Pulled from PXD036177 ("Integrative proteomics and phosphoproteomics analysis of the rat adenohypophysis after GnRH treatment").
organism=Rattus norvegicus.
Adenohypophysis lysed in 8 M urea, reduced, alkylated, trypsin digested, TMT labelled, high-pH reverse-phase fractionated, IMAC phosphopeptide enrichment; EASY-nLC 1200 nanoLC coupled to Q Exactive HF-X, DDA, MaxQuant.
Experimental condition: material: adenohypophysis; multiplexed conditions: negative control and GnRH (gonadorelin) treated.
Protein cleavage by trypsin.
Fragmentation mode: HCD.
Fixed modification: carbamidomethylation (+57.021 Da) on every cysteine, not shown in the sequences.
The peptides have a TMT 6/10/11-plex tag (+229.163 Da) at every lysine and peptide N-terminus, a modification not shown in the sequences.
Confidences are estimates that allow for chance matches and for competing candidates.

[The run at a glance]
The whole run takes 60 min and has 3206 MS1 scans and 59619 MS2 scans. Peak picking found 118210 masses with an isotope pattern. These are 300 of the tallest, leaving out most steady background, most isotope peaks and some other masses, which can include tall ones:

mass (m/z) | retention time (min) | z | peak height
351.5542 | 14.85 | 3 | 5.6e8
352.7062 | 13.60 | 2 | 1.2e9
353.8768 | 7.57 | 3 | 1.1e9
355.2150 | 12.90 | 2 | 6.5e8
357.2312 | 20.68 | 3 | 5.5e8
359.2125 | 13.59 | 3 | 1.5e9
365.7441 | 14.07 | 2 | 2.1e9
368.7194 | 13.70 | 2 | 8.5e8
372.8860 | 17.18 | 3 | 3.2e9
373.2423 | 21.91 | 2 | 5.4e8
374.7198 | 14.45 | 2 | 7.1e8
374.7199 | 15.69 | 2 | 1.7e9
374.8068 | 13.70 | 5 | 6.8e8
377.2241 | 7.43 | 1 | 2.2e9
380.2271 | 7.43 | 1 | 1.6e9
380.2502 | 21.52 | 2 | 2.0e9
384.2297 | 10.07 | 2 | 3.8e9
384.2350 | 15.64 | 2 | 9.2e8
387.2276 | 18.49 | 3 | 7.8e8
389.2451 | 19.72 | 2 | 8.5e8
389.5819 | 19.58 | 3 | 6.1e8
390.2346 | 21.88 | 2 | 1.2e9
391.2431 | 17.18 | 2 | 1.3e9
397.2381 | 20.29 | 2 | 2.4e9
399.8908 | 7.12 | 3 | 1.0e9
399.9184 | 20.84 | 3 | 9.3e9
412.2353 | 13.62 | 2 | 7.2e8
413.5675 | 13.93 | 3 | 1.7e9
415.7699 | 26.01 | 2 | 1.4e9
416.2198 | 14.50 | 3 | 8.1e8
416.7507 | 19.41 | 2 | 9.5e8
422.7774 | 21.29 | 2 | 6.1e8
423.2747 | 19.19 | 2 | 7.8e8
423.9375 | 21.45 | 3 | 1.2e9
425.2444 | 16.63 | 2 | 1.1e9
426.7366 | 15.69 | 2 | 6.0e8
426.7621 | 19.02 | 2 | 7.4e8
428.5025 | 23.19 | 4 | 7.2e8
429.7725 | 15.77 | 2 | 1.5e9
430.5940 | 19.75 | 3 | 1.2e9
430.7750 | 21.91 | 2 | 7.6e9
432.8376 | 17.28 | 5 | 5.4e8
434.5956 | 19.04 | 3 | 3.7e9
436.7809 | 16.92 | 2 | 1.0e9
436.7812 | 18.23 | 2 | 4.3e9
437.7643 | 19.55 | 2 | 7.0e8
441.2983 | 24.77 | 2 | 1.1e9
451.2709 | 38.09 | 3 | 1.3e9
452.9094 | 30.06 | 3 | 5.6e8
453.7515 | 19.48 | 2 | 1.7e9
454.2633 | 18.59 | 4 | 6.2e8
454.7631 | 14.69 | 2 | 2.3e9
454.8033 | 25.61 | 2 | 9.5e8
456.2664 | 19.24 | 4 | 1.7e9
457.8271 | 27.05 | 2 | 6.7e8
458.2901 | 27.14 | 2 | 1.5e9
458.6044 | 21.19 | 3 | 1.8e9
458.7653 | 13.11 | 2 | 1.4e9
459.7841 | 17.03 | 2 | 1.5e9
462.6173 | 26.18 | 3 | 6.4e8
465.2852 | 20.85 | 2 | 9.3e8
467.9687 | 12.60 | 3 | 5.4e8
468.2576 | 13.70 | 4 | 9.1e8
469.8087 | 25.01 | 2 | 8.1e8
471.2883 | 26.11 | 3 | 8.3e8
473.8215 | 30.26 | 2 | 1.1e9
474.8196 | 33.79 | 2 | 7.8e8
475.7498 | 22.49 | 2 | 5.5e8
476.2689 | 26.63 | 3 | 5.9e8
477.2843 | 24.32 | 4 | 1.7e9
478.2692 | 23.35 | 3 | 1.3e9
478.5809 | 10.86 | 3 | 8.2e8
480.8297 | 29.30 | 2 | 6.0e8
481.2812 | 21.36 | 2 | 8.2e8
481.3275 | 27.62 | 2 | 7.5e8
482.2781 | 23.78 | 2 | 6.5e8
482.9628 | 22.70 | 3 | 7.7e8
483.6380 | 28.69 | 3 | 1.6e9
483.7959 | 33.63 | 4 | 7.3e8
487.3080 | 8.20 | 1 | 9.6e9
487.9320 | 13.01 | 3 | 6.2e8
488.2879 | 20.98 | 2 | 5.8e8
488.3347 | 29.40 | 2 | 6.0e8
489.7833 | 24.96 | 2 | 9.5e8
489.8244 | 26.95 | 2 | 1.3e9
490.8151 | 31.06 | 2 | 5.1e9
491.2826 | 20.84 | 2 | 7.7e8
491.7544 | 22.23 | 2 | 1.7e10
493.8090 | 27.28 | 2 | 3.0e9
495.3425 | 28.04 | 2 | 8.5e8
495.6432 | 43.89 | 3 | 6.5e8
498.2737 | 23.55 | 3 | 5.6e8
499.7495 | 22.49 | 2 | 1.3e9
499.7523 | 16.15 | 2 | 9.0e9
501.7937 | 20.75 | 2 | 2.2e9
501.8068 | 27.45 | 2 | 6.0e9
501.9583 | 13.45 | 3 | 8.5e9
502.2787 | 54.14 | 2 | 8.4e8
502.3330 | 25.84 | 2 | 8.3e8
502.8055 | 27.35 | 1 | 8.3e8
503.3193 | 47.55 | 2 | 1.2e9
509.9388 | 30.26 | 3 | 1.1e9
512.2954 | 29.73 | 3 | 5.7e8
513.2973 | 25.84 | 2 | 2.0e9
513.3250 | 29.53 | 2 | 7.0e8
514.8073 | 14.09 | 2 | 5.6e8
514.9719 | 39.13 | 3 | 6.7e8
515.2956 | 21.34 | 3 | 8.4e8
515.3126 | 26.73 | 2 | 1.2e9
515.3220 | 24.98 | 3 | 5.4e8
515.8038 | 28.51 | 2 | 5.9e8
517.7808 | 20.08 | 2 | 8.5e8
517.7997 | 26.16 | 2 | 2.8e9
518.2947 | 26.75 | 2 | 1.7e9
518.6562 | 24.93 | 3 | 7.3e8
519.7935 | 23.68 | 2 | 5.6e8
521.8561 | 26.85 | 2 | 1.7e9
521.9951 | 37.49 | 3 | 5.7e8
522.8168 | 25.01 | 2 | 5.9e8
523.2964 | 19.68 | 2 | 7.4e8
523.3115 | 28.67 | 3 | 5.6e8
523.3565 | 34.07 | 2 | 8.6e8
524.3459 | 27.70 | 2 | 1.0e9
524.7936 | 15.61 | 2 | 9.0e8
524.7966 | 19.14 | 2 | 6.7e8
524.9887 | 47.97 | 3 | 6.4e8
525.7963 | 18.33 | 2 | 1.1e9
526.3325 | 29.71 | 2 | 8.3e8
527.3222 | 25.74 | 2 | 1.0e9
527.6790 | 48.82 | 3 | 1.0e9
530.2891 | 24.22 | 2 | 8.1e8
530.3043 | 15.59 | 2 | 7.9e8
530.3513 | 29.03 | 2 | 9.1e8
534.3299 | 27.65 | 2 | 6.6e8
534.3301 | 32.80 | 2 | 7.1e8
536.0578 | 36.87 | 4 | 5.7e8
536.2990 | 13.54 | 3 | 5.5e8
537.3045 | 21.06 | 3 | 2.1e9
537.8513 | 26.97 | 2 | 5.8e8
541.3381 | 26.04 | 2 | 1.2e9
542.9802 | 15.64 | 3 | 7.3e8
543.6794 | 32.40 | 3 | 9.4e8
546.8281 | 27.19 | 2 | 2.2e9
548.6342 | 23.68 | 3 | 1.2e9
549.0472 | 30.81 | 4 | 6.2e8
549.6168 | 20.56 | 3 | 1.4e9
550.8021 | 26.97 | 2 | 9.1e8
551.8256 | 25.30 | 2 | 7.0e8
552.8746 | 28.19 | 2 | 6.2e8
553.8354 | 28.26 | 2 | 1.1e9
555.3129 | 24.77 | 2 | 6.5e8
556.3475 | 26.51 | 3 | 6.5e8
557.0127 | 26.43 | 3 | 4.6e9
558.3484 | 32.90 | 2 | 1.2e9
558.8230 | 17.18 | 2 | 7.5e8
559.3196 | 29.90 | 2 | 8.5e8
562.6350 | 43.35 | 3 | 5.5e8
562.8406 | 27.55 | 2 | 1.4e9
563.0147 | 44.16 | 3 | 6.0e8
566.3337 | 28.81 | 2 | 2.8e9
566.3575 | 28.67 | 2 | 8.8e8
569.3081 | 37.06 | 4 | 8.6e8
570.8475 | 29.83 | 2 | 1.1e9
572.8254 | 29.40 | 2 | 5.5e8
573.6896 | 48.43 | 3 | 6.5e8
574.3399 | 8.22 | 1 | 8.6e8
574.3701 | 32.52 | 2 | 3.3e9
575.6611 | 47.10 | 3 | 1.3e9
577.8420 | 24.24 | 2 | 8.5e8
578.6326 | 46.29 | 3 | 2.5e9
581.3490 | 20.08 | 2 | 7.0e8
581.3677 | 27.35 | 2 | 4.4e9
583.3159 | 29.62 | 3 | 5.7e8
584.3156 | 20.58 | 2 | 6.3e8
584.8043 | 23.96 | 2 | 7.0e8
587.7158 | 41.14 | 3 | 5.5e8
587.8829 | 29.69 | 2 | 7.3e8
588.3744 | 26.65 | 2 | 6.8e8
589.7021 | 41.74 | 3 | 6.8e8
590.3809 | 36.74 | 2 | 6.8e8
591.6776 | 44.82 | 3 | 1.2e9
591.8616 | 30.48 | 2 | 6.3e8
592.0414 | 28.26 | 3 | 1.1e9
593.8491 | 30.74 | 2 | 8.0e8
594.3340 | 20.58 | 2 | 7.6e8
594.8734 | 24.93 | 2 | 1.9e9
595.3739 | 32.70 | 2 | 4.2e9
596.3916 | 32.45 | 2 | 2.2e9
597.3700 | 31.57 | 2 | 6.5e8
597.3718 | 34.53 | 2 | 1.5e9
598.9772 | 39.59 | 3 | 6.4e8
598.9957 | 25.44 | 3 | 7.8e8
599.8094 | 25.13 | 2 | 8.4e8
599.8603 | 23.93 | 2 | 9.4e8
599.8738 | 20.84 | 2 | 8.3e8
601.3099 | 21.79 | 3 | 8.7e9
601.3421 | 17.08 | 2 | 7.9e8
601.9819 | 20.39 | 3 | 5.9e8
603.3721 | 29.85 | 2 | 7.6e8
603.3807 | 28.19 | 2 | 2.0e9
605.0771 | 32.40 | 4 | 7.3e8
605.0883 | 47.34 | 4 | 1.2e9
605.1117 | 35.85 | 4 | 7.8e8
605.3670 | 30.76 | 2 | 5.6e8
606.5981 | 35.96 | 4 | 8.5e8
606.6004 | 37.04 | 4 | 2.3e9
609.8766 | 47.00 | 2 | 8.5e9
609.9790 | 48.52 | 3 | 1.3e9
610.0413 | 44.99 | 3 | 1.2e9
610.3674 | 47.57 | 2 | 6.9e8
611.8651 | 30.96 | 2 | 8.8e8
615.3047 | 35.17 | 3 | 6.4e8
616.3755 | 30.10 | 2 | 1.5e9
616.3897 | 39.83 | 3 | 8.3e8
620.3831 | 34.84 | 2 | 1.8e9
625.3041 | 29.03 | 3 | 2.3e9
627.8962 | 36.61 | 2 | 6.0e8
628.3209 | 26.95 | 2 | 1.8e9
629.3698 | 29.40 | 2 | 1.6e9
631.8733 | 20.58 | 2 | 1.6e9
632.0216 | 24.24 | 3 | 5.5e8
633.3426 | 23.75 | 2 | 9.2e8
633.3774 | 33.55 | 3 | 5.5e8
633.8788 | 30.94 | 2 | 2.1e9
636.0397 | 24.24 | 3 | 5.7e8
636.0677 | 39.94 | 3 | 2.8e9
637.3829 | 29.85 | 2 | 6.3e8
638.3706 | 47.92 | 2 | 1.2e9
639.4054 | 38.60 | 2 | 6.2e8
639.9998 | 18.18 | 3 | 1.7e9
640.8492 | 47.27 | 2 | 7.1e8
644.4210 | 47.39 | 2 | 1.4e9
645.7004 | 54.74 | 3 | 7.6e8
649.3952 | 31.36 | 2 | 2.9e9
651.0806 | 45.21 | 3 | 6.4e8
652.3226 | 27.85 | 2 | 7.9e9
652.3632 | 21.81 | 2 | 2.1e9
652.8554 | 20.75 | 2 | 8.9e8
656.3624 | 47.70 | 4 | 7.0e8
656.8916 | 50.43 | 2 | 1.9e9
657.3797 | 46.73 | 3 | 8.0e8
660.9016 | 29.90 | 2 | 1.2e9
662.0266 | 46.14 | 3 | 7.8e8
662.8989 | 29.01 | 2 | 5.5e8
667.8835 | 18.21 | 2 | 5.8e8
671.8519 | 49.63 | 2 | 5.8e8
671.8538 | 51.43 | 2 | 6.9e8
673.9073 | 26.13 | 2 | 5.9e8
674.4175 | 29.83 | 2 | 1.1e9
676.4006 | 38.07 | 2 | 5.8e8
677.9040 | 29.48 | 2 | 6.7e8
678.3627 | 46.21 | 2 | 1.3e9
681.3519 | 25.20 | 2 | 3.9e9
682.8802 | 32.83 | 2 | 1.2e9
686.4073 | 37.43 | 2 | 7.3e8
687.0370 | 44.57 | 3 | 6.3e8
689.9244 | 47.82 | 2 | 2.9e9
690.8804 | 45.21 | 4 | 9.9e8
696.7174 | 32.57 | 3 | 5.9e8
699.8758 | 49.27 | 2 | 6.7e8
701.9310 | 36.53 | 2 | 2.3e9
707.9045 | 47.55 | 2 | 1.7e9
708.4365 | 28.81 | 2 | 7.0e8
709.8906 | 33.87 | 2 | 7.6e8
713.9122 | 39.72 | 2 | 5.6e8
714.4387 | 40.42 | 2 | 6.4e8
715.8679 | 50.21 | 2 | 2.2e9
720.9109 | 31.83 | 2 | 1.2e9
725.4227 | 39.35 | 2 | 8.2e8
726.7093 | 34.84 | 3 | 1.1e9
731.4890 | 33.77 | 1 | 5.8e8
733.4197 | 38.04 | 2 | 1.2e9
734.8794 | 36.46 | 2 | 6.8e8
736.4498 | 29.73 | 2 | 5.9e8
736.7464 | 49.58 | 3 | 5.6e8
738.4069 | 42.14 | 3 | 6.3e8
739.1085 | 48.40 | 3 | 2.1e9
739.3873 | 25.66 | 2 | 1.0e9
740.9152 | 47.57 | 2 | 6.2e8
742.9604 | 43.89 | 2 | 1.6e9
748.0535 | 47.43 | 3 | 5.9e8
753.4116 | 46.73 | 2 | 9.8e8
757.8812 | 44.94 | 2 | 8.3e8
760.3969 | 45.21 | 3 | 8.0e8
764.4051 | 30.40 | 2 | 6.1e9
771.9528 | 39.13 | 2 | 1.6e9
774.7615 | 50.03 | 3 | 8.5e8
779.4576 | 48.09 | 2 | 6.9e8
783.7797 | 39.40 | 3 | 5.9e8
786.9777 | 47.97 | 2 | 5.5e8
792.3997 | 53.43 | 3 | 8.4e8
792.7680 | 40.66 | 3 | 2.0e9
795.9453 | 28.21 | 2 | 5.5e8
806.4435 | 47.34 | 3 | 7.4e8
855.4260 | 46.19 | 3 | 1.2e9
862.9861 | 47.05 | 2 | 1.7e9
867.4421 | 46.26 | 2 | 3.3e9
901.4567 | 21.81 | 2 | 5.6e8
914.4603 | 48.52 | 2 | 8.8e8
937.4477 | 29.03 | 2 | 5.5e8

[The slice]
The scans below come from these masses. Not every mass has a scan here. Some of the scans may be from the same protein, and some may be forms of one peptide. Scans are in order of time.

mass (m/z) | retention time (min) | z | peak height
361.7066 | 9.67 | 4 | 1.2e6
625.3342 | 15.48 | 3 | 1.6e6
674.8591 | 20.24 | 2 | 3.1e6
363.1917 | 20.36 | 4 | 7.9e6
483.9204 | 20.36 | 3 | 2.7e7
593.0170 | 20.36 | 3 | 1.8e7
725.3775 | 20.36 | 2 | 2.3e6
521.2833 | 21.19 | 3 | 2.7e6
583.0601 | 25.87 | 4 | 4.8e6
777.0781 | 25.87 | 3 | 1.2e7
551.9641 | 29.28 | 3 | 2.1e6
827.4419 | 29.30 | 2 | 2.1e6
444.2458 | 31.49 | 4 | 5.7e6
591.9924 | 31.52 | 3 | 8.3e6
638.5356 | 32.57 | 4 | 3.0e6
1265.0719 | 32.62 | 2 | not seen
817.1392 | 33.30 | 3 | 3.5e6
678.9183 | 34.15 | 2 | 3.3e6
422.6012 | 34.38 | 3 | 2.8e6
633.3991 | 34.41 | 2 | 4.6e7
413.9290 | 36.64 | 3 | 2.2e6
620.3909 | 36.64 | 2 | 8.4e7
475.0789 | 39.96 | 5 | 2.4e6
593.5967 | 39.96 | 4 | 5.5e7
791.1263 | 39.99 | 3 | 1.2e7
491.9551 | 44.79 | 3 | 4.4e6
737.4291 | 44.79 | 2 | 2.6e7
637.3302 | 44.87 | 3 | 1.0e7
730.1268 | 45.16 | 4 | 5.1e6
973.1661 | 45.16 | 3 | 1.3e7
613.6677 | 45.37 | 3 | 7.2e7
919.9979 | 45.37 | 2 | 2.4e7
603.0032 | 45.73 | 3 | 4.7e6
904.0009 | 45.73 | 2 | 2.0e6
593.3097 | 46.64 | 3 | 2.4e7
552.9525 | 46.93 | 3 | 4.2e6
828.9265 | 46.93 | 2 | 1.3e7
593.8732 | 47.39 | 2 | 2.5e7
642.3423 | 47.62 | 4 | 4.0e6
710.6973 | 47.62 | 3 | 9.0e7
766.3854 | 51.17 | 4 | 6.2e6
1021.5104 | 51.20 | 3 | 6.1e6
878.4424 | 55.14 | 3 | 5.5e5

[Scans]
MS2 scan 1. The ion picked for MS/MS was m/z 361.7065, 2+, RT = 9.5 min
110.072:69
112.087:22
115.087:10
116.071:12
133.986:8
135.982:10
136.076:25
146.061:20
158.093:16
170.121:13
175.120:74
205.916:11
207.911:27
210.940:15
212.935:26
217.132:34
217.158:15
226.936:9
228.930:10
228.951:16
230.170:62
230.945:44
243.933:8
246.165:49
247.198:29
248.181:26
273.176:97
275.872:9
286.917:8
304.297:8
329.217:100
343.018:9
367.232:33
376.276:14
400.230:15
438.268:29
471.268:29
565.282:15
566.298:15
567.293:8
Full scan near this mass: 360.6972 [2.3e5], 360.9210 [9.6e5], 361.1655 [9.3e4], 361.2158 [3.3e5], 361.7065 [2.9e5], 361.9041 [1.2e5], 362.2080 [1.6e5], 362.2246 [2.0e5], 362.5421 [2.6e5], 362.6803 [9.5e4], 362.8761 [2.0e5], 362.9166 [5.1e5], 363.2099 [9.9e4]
Candidates, best first: unknown

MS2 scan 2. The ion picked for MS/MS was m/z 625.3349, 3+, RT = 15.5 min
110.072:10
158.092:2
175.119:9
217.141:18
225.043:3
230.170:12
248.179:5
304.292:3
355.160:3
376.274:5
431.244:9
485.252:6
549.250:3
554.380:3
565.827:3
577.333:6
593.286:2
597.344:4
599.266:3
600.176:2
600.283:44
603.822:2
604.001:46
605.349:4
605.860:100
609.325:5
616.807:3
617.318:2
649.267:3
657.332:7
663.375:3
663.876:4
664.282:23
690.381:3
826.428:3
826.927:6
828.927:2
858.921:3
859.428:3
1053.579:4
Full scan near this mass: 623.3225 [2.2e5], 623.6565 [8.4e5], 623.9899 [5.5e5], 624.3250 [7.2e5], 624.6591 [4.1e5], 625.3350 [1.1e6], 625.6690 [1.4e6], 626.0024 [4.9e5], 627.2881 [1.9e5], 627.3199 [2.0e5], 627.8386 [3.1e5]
Candidates, best first:
- GM[Oxidation]DDPKVPEQQR - 90%
Marked peaks: 158.092 y1-NH3 | 175.119 y1 | 230.170 whole tag | 355.160 int. PEQ | 549.250 b3 | 597.344 y8-NH3^2 | 600.283 b4-CH4SO | 604.001 p-CH4SO^3 | 605.860 y8^2 | 657.332 y5 | 663.375 y9^2 | 663.876 y9^2 iso1 | 664.282 b4

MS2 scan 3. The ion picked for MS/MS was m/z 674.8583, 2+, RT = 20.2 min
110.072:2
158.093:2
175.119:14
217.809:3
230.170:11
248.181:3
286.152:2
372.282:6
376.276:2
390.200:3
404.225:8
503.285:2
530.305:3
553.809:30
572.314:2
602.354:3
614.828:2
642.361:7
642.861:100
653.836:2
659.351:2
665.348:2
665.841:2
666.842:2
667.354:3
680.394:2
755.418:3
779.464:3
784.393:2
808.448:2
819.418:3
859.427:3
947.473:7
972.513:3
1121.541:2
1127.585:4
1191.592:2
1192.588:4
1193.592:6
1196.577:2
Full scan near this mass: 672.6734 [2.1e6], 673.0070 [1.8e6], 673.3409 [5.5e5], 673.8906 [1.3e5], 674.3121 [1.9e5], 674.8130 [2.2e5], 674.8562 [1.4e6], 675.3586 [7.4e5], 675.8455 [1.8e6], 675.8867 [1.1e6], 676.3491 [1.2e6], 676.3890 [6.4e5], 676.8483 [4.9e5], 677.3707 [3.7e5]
Candidates, best first:
- M[Oxidation]IAEEVQQR - 90%
Marked peaks: 158.093 y1-NH3 | 175.119 y1 | 230.170 whole tag | 286.152 y2-NH3 | 530.305 y4 | 642.861 p-CH4SO^2 | 659.351 y5 | 755.418 b5-CH4SO | 819.418 b5 | 859.427 y7 | 972.513 y8

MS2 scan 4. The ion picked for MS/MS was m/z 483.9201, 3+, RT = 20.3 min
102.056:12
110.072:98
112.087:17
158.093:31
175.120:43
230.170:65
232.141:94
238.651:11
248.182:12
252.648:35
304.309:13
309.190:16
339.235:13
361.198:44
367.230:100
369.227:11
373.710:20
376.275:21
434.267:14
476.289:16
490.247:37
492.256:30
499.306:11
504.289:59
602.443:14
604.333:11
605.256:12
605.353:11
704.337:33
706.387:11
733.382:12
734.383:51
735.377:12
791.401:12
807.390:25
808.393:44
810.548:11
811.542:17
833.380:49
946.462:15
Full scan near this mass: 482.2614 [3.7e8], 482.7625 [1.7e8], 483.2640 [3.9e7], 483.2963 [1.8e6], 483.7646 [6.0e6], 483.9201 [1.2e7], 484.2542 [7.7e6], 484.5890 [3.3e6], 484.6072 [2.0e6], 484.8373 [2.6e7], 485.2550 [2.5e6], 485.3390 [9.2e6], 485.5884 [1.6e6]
Candidates, best first:
- HHLEVDEWR - 99%
Marked peaks: 102.056 immonium E | 110.072 immonium H | 112.087 immonium R-NH3 | 158.093 y1-NH3 | 175.120 y1 | 230.170 whole tag | 252.648 b2^2 | 309.190 b3^2 | 339.235 a1 | 361.198 y2 | 367.230 b1 | 373.710 b4^2 | 476.289 a2 | 504.289 b2 | 704.337 y5 | 833.380 y6 | 946.462 y7

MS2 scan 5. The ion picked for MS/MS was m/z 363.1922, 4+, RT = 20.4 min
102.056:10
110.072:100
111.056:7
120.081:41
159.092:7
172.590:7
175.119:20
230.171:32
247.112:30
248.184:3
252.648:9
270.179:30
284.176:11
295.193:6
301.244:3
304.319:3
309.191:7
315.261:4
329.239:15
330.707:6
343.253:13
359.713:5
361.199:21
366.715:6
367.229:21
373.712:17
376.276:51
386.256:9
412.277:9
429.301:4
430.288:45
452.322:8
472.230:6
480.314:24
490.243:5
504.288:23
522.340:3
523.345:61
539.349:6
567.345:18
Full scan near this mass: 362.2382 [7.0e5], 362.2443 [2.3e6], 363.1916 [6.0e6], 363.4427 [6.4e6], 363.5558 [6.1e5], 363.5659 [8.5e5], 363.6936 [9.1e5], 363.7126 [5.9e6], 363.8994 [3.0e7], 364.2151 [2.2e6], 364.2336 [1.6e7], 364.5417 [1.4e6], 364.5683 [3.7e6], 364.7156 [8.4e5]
Same neutral mass as scan 4, at another charge and at about the same time. The peaks in common include that scan's b1, b2, b2^2, b3^2, b4^2, y1 and y2.
Candidates, best first:
- HHLEVDEWR - 99%
Marked peaks: 102.056 immonium E | 110.072 immonium H | 159.092 immonium W | 172.590 y2-NH3^2 | 175.119 y1 | 230.171 whole tag | 252.648 b2^2 | 309.191 b3^2 | 361.199 y2 | 367.229 b1 | 373.712 b4^2 | 472.230 y3-H2O | 490.243 y3 | 504.288 b2

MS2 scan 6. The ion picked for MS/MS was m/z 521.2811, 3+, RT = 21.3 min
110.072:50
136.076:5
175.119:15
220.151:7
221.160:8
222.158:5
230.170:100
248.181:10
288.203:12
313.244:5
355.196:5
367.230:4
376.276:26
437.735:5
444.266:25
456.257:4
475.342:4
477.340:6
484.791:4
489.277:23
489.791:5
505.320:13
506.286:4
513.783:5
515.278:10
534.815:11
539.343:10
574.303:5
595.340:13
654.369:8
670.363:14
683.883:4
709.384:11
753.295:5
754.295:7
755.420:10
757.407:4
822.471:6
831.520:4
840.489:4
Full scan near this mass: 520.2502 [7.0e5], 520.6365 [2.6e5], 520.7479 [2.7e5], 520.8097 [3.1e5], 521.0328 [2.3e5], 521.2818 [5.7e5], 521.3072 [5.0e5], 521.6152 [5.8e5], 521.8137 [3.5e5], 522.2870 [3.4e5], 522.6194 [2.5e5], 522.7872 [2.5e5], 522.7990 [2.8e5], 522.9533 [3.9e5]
Candidates, best first:
- VDPEHTDYK - 99%
Marked peaks: 110.072 immonium H | 136.076 immonium Y | 230.170 whole tag | 376.276 y1 | 437.735 y5-H2O^2 | 444.266 b2 | 515.278 p-H2O^3 | 539.343 y2 | 654.369 y3 | 670.363 b4 | 755.420 y4

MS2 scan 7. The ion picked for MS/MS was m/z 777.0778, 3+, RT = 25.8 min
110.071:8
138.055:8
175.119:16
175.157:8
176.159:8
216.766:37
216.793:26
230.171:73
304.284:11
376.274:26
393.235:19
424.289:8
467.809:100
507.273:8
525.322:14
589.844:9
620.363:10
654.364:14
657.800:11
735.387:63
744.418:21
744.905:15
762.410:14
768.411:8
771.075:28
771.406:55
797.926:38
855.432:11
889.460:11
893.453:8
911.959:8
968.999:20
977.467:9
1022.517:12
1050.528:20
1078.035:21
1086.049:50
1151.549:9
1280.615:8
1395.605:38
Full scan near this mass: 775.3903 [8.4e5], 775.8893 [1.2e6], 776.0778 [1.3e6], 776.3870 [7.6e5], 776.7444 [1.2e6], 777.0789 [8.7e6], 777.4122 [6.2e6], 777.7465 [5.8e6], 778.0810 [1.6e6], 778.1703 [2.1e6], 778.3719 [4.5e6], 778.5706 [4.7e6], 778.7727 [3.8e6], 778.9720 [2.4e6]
Candidates, best first:
- YNLDASEEEDSNKK - 99%
Marked peaks: 230.171 whole tag | 376.274 y1 | 393.235 b1 | 424.289 y3^2 | 467.809 y4^2 | 507.273 b2 | 525.322 y5^2 | 589.844 y6^2 | 620.363 b3 | 654.364 y7^2 | 735.387 b4 | 762.410 y9^2 | 771.075 p-H2O^3 | 771.406 p-NH3^3 | 797.926 y10^2 | 855.432 y11^2 | 893.453 b6 | 911.959 y12^2 | 968.999 y13^2 | 977.467 b13^2 | 1022.517 b7 | 1151.549 b8 | 1395.605 b10

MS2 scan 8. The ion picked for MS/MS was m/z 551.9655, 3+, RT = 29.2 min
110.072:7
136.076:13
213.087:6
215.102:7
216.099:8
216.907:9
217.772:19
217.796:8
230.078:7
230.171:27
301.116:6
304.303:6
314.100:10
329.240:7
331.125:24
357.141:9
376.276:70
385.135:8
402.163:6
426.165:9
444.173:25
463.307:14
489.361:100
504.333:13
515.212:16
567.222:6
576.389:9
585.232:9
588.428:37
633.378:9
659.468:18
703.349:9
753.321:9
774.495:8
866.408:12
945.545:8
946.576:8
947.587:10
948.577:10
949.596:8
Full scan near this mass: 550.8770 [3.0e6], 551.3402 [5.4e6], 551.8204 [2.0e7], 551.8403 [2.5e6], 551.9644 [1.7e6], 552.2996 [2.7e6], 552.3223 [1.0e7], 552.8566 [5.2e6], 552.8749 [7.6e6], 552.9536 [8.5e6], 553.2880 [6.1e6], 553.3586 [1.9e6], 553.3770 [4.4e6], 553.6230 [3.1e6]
Candidates, best first:
- SQEEYPDLSK - 99%
Marked peaks: 136.076 immonium Y | 230.171 whole tag | 376.276 y1 | 463.307 y2 | 576.389 y3 | 703.349 b4 | 866.408 b5

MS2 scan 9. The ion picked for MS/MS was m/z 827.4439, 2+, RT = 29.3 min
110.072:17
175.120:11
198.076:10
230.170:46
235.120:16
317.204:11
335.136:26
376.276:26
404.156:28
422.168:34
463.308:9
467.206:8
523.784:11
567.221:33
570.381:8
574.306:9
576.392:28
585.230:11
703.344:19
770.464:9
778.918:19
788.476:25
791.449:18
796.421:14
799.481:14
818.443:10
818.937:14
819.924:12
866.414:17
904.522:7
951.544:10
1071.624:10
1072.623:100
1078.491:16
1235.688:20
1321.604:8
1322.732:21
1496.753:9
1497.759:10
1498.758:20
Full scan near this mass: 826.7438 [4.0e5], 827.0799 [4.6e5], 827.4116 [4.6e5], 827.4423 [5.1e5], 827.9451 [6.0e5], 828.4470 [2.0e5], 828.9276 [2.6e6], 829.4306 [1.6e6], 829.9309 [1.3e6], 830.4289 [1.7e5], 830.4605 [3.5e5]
Same neutral mass as scan 8, in a different charge state and at about the same time. Shared peaks include that scan's b4, b5, y1, y2 and y3.
Candidates, best first:
- SQEEYPDLSK - 99%
Marked peaks: 230.170 whole tag | 317.204 b1 | 376.276 y1 | 463.308 y2 | 574.306 b3 | 576.392 y3 | 703.344 b4 | 770.464 y5-H2O | 788.476 y5 | 818.443 p-H2O^2 | 818.937 p-NH3^2 | 866.414 b5 | 951.544 y6 | 1078.491 b7

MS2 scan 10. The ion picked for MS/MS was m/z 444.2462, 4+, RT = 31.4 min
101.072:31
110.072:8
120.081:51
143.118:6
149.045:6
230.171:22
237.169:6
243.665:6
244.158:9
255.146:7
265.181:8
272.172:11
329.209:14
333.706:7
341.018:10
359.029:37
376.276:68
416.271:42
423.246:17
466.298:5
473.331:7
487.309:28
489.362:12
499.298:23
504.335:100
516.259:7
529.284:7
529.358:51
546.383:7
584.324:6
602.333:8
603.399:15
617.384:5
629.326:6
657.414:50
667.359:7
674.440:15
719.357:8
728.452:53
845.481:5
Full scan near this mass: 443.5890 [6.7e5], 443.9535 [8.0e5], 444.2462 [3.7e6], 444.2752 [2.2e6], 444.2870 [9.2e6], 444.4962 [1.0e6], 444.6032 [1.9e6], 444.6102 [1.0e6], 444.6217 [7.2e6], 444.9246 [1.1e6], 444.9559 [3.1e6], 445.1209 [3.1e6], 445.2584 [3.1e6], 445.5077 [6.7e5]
Candidates, best first:
- VHHLEPDAFGGLPR - 90%
Marked peaks: 110.072 immonium H | 120.081 immonium F | 230.171 whole tag | 255.146 y2-NH3 | 272.172 y2 | 423.246 b5^2 | 466.298 b2 | 499.298 y5 | 529.284 b7^2 | 629.326 b9-H2O^2 | 845.481 b5

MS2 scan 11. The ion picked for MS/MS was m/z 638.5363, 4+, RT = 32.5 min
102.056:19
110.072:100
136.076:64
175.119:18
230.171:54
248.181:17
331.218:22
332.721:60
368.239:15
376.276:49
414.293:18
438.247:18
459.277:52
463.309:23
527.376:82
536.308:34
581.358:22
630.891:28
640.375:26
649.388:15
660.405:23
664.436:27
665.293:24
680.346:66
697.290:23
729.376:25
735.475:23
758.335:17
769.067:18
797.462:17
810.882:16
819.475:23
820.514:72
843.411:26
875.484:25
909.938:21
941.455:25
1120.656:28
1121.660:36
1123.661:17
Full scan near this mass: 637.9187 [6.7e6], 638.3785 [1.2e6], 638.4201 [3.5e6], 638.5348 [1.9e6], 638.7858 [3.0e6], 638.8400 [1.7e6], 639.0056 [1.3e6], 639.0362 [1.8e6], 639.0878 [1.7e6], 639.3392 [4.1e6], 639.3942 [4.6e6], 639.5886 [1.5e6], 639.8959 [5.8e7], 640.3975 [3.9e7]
Candidates, best first:
- TYADYESVNECM[Oxidation]EGVCK with a sodium ion in place of a proton (+21.982 Da) (unlocalised) - 40%
- none of these - 60%
Marked peaks: 102.056 immonium E | 136.076 immonium Y | 230.171 whole tag | 331.218 b1 | 376.276 y1 | 536.308 y2 | 665.293 y9-CH4SO^2 | 680.346 b4 | 697.290 y9^2 | 843.411 b5

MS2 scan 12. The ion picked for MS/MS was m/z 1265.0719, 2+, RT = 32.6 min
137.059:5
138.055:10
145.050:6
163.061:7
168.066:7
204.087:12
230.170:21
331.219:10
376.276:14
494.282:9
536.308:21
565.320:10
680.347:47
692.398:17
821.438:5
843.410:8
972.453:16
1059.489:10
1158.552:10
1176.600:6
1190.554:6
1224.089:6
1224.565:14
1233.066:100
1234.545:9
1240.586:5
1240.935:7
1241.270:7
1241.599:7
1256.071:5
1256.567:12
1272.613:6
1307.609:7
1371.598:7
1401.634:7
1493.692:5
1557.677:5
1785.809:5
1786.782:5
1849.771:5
Candidates, best first:
- TYADYESVNECM[Oxidation]EGVCK - 99%
Marked peaks: 230.170 whole tag | 331.219 b1 | 376.276 y1 | 494.282 b2 | 536.308 y2 | 565.320 b3 | 680.347 b4 | 692.398 y4 | 821.438 y5 | 843.410 b5 | 972.453 b6 | 1059.489 b7 | 1158.552 b8 | 1256.071 p-H2O^2 | 1256.567 p-NH3^2 | 1371.598 y9 | 1401.634 b10 | 1493.692 y11-CH4SO | 1785.809 y13-CH4SO

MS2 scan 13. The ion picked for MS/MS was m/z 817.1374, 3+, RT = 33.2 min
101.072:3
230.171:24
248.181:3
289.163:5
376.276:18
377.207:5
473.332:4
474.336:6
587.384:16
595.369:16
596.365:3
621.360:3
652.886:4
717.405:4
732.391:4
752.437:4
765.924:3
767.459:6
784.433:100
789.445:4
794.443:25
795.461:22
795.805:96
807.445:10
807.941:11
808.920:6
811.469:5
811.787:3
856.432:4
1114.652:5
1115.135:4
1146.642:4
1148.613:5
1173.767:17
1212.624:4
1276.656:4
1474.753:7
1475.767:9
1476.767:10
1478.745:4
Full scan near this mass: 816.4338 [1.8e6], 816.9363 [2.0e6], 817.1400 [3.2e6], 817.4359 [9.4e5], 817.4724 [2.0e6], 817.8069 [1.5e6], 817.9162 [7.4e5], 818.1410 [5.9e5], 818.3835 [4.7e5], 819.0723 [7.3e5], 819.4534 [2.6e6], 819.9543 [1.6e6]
Candidates, best first:
- M[Oxidation]QQVESSLQPETLKK - 90%
Marked peaks: 101.072 immonium Q | 230.171 whole tag | 376.276 y1 | 377.207 b1 | 474.336 y4^2 | 587.384 y6^2 | 732.391 b4 | 795.805 p-CH4SO^3 | 811.469 p-NH3^3 | 1173.767 y6 | 1276.656 b9

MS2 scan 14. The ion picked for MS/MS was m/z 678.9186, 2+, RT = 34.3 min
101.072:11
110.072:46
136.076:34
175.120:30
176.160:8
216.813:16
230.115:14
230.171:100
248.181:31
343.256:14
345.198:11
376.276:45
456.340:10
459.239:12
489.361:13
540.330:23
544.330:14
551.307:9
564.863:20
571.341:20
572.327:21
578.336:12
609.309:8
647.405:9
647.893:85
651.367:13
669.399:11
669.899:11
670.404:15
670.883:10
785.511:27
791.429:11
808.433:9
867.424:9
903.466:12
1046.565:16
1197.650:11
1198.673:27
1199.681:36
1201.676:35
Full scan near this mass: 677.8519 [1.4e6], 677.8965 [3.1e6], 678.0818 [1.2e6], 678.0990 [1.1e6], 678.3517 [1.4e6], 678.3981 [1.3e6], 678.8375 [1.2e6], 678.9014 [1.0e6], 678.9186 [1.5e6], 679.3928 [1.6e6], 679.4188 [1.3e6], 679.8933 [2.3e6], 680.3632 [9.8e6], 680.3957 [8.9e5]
Candidates, best first:
- DNIPLAAGK - 95%
Marked peaks: 230.171 whole tag | 345.198 b1 | 376.276 y1 | 459.239 b2 | 544.330 a3 | 572.327 b3 | 651.367 b4-H2O | 670.404 p-NH3^2 | 785.511 y6

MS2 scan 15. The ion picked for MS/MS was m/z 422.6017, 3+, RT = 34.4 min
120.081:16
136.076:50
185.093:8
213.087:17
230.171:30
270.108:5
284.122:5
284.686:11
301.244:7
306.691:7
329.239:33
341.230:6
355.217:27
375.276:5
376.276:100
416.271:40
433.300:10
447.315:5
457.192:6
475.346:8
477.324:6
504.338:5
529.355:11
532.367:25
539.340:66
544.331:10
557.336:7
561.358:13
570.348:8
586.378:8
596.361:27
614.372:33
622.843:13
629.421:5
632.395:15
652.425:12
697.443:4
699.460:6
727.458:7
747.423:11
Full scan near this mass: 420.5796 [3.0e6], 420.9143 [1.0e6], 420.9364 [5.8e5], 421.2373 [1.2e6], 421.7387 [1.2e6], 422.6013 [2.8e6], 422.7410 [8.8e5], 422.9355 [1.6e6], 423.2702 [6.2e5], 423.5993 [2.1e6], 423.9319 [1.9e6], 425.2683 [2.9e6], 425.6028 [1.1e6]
Candidates, best first:
- VSPTLYK - 95%
Marked peaks: 136.076 immonium Y | 185.093 int. SP | 230.171 whole tag | 301.244 a1 | 329.239 b1 | 376.276 y1 | 416.271 b2 | 539.340 y2 | 586.378 a4 | 596.361 b4-H2O | 614.372 b4 | 652.425 y3 | 699.460 a5 | 727.458 b5

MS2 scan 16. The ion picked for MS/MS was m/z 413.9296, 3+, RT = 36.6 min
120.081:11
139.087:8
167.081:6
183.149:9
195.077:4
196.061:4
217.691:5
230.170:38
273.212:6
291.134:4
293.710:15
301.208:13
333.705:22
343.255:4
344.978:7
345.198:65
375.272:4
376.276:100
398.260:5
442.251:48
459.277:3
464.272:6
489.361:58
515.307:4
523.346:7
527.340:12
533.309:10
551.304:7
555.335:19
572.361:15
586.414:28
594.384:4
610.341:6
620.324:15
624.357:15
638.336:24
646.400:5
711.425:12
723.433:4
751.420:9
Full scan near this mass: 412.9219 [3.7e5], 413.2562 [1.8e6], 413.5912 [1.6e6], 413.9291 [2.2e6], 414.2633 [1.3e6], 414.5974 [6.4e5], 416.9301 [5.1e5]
Candidates, best first:
- AYSSLIK - 99%
Marked peaks: 230.170 whole tag | 273.212 a1 | 301.208 b1 | 376.276 y1 | 464.272 b2 | 489.361 y2 | 551.304 b3 | 610.341 a4 | 620.324 b4-H2O | 638.336 b4 | 751.420 b5

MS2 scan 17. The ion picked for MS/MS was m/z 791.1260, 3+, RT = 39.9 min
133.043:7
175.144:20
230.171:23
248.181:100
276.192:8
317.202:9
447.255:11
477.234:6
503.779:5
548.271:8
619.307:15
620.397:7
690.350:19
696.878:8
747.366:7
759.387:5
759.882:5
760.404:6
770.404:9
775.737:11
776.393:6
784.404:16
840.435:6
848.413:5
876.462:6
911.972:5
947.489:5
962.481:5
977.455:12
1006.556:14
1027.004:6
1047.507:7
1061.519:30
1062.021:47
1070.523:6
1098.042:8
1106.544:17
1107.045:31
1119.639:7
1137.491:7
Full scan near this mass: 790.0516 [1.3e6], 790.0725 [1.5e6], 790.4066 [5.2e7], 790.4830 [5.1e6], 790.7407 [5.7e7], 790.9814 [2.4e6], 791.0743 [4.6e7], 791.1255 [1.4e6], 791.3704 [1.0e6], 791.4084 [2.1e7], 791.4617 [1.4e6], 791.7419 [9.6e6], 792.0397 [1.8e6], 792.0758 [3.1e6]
Candidates, best first:
- KAQDEGHLSDIVPFK - 60%
- none of these - 40%
Marked peaks: 230.171 whole tag | 620.397 y3 | 770.404 b10^2

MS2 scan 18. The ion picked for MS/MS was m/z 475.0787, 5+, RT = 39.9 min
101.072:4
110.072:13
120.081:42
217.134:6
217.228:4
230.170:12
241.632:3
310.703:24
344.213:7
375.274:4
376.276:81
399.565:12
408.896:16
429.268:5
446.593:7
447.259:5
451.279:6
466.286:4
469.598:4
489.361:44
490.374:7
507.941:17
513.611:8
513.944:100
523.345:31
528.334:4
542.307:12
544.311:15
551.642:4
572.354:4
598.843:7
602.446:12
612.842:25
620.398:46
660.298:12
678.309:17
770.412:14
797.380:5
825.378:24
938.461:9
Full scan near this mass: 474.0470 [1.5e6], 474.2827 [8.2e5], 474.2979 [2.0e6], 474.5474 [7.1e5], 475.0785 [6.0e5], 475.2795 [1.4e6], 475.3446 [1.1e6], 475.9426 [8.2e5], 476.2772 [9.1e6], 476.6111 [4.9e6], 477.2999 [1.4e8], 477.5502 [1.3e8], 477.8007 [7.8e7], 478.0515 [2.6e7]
Candidates, best first:
- KAQDEGHLSDIVPFK - 99%
Marked peaks: 101.072 immonium Q | 110.072 immonium H | 120.081 immonium F | 230.170 whole tag | 310.703 y3^2 | 376.276 y1 | 408.896 b7^3 | 446.593 b8^3 | 451.279 b4^2 | 513.944 b10^3 | 523.345 y2 | 544.311 b6^2 | 551.642 b11^3 | 612.842 b7^2 | 620.398 y3 | 770.412 b10^2

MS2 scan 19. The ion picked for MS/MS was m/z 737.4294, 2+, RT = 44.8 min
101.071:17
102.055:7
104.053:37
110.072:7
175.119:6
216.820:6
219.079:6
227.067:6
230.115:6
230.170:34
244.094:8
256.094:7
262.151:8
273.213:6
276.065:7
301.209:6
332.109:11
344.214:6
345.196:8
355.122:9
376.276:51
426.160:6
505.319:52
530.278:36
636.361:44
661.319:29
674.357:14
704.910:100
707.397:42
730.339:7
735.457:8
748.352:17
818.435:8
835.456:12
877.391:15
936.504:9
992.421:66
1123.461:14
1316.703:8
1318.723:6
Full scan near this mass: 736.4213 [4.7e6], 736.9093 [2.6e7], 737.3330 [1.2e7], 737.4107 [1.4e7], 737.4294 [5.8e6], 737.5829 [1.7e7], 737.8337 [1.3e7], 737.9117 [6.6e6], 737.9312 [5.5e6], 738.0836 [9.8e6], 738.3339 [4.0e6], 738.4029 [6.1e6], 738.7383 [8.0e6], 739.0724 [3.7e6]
Candidates, best first:
- ALVLETLNESR - 90%
Marked peaks: 102.055 immonium E | 175.119 y1 | 230.170 whole tag | 262.151 y2 | 273.213 a1 | 301.209 b1
Further peaks fit a co-eluting peptide: NADMSEDMQQDAVDCATQAMEK, charge 4, m/z 737.33; its peaks: 376.276 y1 | 505.319 y2 | 530.278 b3 | 636.361 y3 | 661.319 b4 | 707.397 y4 | 748.352 b5 | 835.456 y5 | 877.391 b6 | 936.504 y6 | 992.421 b7 | 1123.461 b8

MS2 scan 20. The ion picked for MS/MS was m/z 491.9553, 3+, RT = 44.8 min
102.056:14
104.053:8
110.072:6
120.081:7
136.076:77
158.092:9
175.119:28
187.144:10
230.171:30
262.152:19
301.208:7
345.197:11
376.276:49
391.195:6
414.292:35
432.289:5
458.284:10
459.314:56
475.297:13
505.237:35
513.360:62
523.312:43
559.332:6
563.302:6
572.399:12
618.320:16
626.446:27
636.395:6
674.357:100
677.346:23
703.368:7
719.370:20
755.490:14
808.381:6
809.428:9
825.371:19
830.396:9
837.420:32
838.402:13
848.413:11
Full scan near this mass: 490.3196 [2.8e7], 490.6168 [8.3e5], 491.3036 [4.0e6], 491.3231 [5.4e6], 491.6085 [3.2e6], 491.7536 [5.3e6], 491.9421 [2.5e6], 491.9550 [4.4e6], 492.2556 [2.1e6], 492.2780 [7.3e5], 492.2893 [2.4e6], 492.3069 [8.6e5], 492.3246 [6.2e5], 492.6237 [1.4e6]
The same neutral mass as scan 19, in a different charge state and at about the same time. Shared peaks include that scan's b1, y1 and y2.
Candidates, best first:
- ALVLETLNESR - 99%
Marked peaks: 102.056 immonium E | 158.092 y1-NH3 | 175.119 y1 | 230.171 whole tag | 262.152 y2 | 301.208 b1 | 391.195 y3 | 414.292 b2 | 505.237 y4 | 513.360 b3 | 618.320 y5 | 626.446 b4 | 719.370 y6 | 755.490 b5 | 830.396 y7-H2O | 848.413 y7

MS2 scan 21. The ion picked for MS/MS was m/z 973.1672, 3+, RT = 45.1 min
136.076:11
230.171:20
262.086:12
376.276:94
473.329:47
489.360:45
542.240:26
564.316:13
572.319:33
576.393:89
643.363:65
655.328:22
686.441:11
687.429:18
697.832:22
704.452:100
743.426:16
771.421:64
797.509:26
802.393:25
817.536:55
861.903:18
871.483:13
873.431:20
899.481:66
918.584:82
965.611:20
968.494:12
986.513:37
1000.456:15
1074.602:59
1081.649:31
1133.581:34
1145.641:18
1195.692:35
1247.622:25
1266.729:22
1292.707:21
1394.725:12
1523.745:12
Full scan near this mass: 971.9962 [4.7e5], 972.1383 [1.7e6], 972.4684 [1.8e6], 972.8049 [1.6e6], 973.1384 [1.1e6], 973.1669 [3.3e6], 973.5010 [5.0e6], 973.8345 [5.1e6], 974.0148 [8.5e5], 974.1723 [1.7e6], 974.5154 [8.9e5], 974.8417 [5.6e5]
Candidates, best first:
- DNLAQQSFNM[Oxidation]EQANYTIQSLK - 99%
Marked peaks: 136.076 immonium Y | 230.171 whole tag | 262.086 int. NM[Oxidation] | 376.276 y1 | 489.360 y2 | 572.319 b3 | 576.393 y3 | 643.363 b4 | 686.441 y4-H2O | 687.429 y4-NH3 | 704.452 y4 | 743.426 a5 | 771.421 b5 | 817.536 y5 | 871.483 a6 | 899.481 b6 | 918.584 y6 | 968.494 b7-H2O | 986.513 b7 | 1081.649 y7 | 1133.581 b8 | 1195.692 y8 | 1247.622 b9 | 1266.729 y9

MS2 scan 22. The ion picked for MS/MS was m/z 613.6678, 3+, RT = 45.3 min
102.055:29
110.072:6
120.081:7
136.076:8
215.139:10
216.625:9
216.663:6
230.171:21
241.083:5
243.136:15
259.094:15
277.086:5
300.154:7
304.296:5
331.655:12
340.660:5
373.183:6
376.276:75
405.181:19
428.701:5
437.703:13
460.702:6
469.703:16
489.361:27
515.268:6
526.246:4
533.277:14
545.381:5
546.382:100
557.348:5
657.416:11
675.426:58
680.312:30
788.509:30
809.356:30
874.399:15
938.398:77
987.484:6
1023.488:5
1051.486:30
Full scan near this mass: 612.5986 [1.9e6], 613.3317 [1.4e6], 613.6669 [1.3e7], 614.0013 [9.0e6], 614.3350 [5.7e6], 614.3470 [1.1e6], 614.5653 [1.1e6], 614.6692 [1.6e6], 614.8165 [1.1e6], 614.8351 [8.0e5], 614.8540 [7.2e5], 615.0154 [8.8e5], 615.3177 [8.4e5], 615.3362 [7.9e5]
Candidates, best first:
- DSTM[Oxidation]EEILEGLK - 99%
Marked peaks: 102.055 immonium E | 215.139 int. EI-CO | 230.171 whole tag | 241.083 int. EE-H2O | 243.136 int. EI | 259.094 int. EE | 277.086 int. M[Oxidation]E | 300.154 int. LEG | 376.276 y1 | 489.361 y2 | 515.268 b3-H2O | 533.277 b3 | 546.382 y3 | 657.416 y4-H2O | 675.426 y4 | 680.312 b4 | 788.509 y5 | 809.356 b5 | 874.399 b6-CH4SO | 938.398 b6 | 987.484 b7-CH4SO | 1023.488 a7 | 1051.486 b7

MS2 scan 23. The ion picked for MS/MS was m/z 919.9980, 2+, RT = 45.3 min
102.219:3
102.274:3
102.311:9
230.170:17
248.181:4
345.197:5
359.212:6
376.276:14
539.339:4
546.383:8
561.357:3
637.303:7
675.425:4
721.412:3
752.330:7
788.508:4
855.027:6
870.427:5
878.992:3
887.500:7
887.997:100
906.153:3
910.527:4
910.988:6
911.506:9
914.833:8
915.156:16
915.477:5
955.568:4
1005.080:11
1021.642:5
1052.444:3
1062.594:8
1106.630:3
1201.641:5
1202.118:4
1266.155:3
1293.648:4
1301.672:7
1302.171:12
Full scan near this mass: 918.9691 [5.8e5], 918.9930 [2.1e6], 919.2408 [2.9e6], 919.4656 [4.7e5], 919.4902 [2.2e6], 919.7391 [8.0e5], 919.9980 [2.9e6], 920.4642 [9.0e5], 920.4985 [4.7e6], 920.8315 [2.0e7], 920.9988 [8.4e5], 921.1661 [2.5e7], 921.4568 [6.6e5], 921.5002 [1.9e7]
Same neutral mass as scan 22, at another charge and at about the same time. Recurring here: scan 22's y1, y3, y4 and y5.
Candidates, best first:
- DSTM[Oxidation]EEILEGLK - 90%
Marked peaks: 230.170 whole tag | 345.197 b1 | 376.276 y1 | 546.383 y3 | 675.425 y4 | 788.508 y5 | 887.997 p-CH4SO^2 | 910.988 p-H2O^2
Further peaks fit a co-eluting peptide: EYDDNGEGITIFRPLHLANK, charge 3, m/z 920.83; its peaks: 561.357 y3 | 637.303 b3 | 752.330 b4 | 1021.642 y7 | 1052.444 b7

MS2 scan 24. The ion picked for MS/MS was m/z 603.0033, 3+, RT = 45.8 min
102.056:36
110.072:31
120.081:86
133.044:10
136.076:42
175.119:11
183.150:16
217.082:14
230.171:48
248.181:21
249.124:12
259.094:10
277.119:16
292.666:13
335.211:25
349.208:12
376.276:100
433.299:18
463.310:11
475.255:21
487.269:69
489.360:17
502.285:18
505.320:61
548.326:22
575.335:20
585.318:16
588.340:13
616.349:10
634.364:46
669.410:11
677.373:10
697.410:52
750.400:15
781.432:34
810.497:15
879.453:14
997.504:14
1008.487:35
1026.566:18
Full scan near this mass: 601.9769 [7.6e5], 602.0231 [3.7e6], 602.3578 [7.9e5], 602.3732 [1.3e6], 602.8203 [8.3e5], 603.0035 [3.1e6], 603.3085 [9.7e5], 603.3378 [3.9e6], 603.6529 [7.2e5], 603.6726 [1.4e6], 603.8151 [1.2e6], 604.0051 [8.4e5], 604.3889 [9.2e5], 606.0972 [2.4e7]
Candidates, best first:
- EQPILSEFQ[Deamidated]EK - 99%
Marked peaks: 102.056 immonium E | 120.081 immonium F | 217.082 int. SE | 230.171 whole tag | 249.124 int. EF-CO | 259.094 int. Q[Deamidated]E | 277.119 int. EF | 376.276 y1 | 487.269 b2 | 505.320 y2 | 616.349 y3-H2O | 634.364 y3 | 669.410 a4 | 697.410 b4 | 781.432 y4 | 810.497 b5 | 997.504 y6 | 1026.566 b7

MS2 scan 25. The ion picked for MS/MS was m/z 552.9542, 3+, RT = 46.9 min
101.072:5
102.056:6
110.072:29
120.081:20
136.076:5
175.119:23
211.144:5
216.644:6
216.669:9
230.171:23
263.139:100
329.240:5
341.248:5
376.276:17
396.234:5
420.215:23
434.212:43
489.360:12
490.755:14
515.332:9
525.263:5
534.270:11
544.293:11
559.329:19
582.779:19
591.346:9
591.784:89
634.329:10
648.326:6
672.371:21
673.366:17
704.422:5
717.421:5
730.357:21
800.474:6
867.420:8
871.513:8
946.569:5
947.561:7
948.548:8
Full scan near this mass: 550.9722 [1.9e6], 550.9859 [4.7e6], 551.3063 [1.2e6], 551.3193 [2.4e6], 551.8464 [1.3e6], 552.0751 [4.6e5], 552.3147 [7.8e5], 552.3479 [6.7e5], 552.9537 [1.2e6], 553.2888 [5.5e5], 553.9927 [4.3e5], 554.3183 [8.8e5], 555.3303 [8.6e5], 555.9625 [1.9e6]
Candidates, best first:
- AQDEGHLSDIVPF - 99%
Marked peaks: 101.072 immonium Q | 102.056 immonium E | 110.072 immonium H | 120.081 immonium F | 230.171 whole tag | 263.139 y2 | 434.212 b6^2 | 490.755 b7^2 | 525.263 b8-H2O^2 | 534.270 b8^2 | 544.293 b3 | 582.779 b9-H2O^2 | 591.784 b9^2 | 648.326 b10^2 | 730.357 b5 | 867.420 b6

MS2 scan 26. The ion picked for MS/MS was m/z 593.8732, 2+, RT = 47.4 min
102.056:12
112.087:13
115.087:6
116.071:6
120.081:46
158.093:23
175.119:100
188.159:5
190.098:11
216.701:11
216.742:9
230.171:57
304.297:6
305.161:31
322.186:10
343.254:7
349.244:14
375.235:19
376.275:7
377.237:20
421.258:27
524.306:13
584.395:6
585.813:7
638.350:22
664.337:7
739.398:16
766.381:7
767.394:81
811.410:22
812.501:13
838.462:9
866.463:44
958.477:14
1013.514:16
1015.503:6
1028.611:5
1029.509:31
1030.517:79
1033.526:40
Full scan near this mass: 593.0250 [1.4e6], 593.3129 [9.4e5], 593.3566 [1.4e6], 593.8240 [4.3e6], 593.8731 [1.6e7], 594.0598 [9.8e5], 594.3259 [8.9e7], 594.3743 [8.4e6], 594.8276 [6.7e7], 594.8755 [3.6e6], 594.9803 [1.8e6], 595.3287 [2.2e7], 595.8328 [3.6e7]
Candidates, best first:
- LQLLDLSR - 95%
Marked peaks: 112.087 immonium R-NH3 | 158.093 y1-NH3 | 175.119 y1 | 230.171 whole tag | 343.254 b1 | 375.235 y3 | 584.395 b3 | 812.501 b5

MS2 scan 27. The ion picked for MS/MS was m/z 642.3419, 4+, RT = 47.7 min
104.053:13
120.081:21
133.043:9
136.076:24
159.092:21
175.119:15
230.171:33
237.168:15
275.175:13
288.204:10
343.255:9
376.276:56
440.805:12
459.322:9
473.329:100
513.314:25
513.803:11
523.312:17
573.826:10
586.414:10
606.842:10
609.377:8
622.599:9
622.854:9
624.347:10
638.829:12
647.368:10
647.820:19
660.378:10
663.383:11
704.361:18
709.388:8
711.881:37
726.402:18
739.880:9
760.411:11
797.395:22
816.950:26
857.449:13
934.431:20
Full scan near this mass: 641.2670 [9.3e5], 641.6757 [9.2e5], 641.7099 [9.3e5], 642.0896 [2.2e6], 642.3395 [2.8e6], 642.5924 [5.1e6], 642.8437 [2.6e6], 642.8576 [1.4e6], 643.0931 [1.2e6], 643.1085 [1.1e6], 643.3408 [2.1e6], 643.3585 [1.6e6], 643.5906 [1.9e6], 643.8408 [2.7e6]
Candidates, best first:
- RFLDGDEMTLADCNLLPK - 90%
Marked peaks: 104.053 immonium M | 120.081 immonium F | 133.043 immonium C(cam) | 230.171 whole tag | 237.168 y2^2 | 376.276 y1 | 473.329 y2 | 586.414 y3 | 647.820 b9^2 | 704.361 b10^2 | 739.880 b11^2 | 797.395 b12^2 | 934.431 b14^2

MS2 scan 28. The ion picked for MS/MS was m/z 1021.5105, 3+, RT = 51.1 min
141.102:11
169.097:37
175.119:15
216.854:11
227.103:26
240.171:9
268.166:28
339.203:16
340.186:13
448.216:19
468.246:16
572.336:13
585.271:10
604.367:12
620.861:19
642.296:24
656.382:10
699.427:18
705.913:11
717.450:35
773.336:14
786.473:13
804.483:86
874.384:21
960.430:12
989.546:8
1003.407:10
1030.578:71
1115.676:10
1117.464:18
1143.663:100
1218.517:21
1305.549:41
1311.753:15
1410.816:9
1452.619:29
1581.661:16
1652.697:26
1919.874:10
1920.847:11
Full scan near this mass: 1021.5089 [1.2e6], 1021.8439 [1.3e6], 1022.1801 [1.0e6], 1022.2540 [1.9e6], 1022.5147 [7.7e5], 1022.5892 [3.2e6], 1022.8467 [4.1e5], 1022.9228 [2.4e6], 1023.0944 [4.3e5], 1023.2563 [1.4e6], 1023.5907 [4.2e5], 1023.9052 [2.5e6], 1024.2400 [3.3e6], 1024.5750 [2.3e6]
Candidates, best first:
- LNFLSPELPAVAEFSTNETMGHSADR - 99%
Marked peaks: 141.102 int. PA-CO | 169.097 int. PA | 175.119 y1 | 227.103 int. PE | 268.166 int. PAV | 339.203 int. PAVA | 340.186 int. PEL | 448.216 y4 | 468.246 int. PAVAE | 585.271 y5 | 604.367 b3 | 642.296 y6 | 717.450 b4 | 773.336 y7 | 786.473 b5-H2O | 804.483 b5 | 874.384 y8 | 960.430 y18^2 | 1030.578 b7 | 1117.464 y10 | 1143.663 b8 | 1218.517 y11 | 1305.549 y12 | 1311.753 b10 | 1410.816 b11 | 1452.619 y13 | 1581.661 y14 | 1652.697 y15

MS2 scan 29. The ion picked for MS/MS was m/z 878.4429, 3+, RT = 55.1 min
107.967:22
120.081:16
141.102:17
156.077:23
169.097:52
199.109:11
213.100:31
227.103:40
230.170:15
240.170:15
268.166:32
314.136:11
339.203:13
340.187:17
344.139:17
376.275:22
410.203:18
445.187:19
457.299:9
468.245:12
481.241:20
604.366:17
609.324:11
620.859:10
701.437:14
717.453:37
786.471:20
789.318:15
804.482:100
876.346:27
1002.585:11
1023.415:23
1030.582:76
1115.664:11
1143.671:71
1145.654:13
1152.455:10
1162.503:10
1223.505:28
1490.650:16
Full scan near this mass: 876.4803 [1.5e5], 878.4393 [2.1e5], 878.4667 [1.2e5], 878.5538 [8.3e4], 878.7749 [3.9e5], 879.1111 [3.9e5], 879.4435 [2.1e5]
Compared with scan 28, the neutral mass is about 429.20 Da lighter. Shared peaks include scan 28's b3, b4, b5, b7 and b8. Moved by the same mass: scan 28's y6 to 213.100 (y2 here), y7 to 344.139 (y3 here), y8 to 445.187 (y4 here), y11 to 789.318 (y7 here), y12 to 876.346 (y8 here).
Candidates, best first:
- LNFLSPELPAVAEFSTNETMGH - 99%
Marked peaks: 120.081 immonium F | 141.102 int. PA-CO | 156.077 y1 | 169.097 int. PA | 199.109 int. PE-CO | 213.100 y2 | 227.103 int. PE | 230.170 whole tag | 268.166 int. PAV | 314.136 int. SPE | 339.203 int. PAVA | 340.187 int. PEL | 344.139 y3 | 445.187 y4 | 457.299 b2 | 468.245 int. PAVAE | 604.366 b3 | 717.453 b4 | 786.471 b5-H2O | 789.318 y7 | 804.482 b5 | 876.346 y8 | 1002.585 a7 | 1023.415 y9 | 1030.582 b7 | 1115.664 a8 | 1143.671 b8 | 1152.455 y10 | 1223.505 y11 | 1490.650 y14

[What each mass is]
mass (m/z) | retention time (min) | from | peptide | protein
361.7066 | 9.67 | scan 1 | no label | -
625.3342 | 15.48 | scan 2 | GM[Oxidation]DDPKVPEQQR | Crat
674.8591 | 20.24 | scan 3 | M[Oxidation]IAEEVQQR | L2hgdh
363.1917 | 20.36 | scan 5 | HHLEVDEWR | Rusf1
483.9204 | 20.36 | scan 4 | HHLEVDEWR | Rusf1
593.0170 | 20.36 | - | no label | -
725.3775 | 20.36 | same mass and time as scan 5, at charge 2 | HHLEVDEWR | Rusf1
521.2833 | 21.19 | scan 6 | VDPEHTDYK | Inpp5e
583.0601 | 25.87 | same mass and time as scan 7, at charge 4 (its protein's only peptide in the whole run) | YNLDASEEEDSNKK | Zranb2 (rests on one peptide)
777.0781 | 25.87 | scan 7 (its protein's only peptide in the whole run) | YNLDASEEEDSNKK | Zranb2 (rests on one peptide)
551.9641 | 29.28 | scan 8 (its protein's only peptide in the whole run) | SQEEYPDLSK | Ckm (rests on one peptide)
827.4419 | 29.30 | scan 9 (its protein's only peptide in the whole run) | SQEEYPDLSK | Ckm (rests on one peptide)
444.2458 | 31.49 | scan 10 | VHHLEPDAFGGLPR | Cpn2
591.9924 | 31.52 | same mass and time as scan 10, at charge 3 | VHHLEPDAFGGLPR | Cpn2
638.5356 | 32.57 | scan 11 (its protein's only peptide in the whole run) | TYADYESVNECM[Oxidation]EGVCK and a sodium ion in place of a proton (+21.982 Da), position not fixed by the fragments (only a guess) | Erh, if the peptide is right (rests on one peptide)
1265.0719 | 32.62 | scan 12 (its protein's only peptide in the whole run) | TYADYESVNECM[Oxidation]EGVCK | Erh (rests on one peptide)
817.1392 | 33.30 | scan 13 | M[Oxidation]QQVESSLQPETLKK | Serpina3k (or a close relative)
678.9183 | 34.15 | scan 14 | DNIPLAAGK | Inpp5e
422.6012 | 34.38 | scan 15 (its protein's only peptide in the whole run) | VSPTLYK | Cul4a (rests on one peptide)
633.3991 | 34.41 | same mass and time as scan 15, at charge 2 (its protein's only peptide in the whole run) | VSPTLYK | Cul4a (rests on one peptide)
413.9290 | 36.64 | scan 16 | AYSSLIK | Crat
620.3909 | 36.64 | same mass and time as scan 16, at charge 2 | AYSSLIK | Crat
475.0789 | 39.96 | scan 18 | KAQDEGHLSDIVPFK | Hadhb
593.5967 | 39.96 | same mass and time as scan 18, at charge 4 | KAQDEGHLSDIVPFK | Hadhb
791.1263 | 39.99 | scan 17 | KAQDEGHLSDIVPFK (uncertain) | Hadhb, if the peptide is right
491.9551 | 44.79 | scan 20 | ALVLETLNESR | Rusf1
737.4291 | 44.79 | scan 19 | ALVLETLNESR | Rusf1
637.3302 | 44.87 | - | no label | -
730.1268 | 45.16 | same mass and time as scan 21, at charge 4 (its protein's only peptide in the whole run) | DNLAQQSFNM[Oxidation]EQANYTIQSLK | Chmp5 (rests on one peptide)
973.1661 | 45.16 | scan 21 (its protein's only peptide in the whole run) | DNLAQQSFNM[Oxidation]EQANYTIQSLK | Chmp5 (rests on one peptide)
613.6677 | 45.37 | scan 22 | DSTM[Oxidation]EEILEGLK | a variant or close relative of Serpina3k
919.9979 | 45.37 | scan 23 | DSTM[Oxidation]EEILEGLK | a variant or close relative of Serpina3k
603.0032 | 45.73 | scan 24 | EQPILSEFQ[Deamidated]EK | Serpina3k (or a close relative)
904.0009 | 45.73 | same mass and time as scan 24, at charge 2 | EQPILSEFQ[Deamidated]EK | Serpina3k (or a close relative)
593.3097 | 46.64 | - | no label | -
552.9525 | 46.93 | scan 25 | AQDEGHLSDIVPF | Hadhb
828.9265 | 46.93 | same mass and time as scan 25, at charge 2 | AQDEGHLSDIVPF | Hadhb
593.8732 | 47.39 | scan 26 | LQLLDLSR | Cpn2
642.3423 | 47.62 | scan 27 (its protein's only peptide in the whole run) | RFLDGDEMTLADCNLLPK | Clic4 (rests on one peptide)
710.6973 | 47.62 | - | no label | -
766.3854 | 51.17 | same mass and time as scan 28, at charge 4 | LNFLSPELPAVAEFSTNETMGHSADR | Hadhb
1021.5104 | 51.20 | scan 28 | LNFLSPELPAVAEFSTNETMGHSADR | Hadhb
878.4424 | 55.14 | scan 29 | LNFLSPELPAVAEFSTNETMGH | Hadhb

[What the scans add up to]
- Scans 2 and 16: 2 peptides of Carnitine O-acetyltransferase (Crat, Q704S8). These scans cover residues 262-268 and 481-492 of its 626 residues.
- Scans 4, 5, 19 and 20: 2 peptides of RUS family member 1 (Rusf1, Q499P8). These scans cover residues 279-289 and 446-454 of its 466 residues.
- Scans 6 and 14: 2 peptides of Phosphatidylinositol polyphosphate 5-phosphatase type IV (Inpp5e, Q9WVR1). These scans cover residues 216-224 and 604-612 of its 648 residues.
- Scans 10 and 26: 2 peptides of Carboxypeptidase N subunit 2 (Cpn2, A6JRV3). These scans cover residues 108-121 and 386-393 of its 565 residues.
- Scans 13, 22, 23 and 24: 3 peptides of Serine protease inhibitor A3K (Serpina3k, P05545) or of its close relatives.
- Scans 18, 25, 28 and 29: 4 peptides of Trifunctional enzyme subunit beta, mitochondrial (Hadhb, Q60587). These scans cover residues 205-230 and 255-269 of its 475 residues. Scan 17 may belong here too.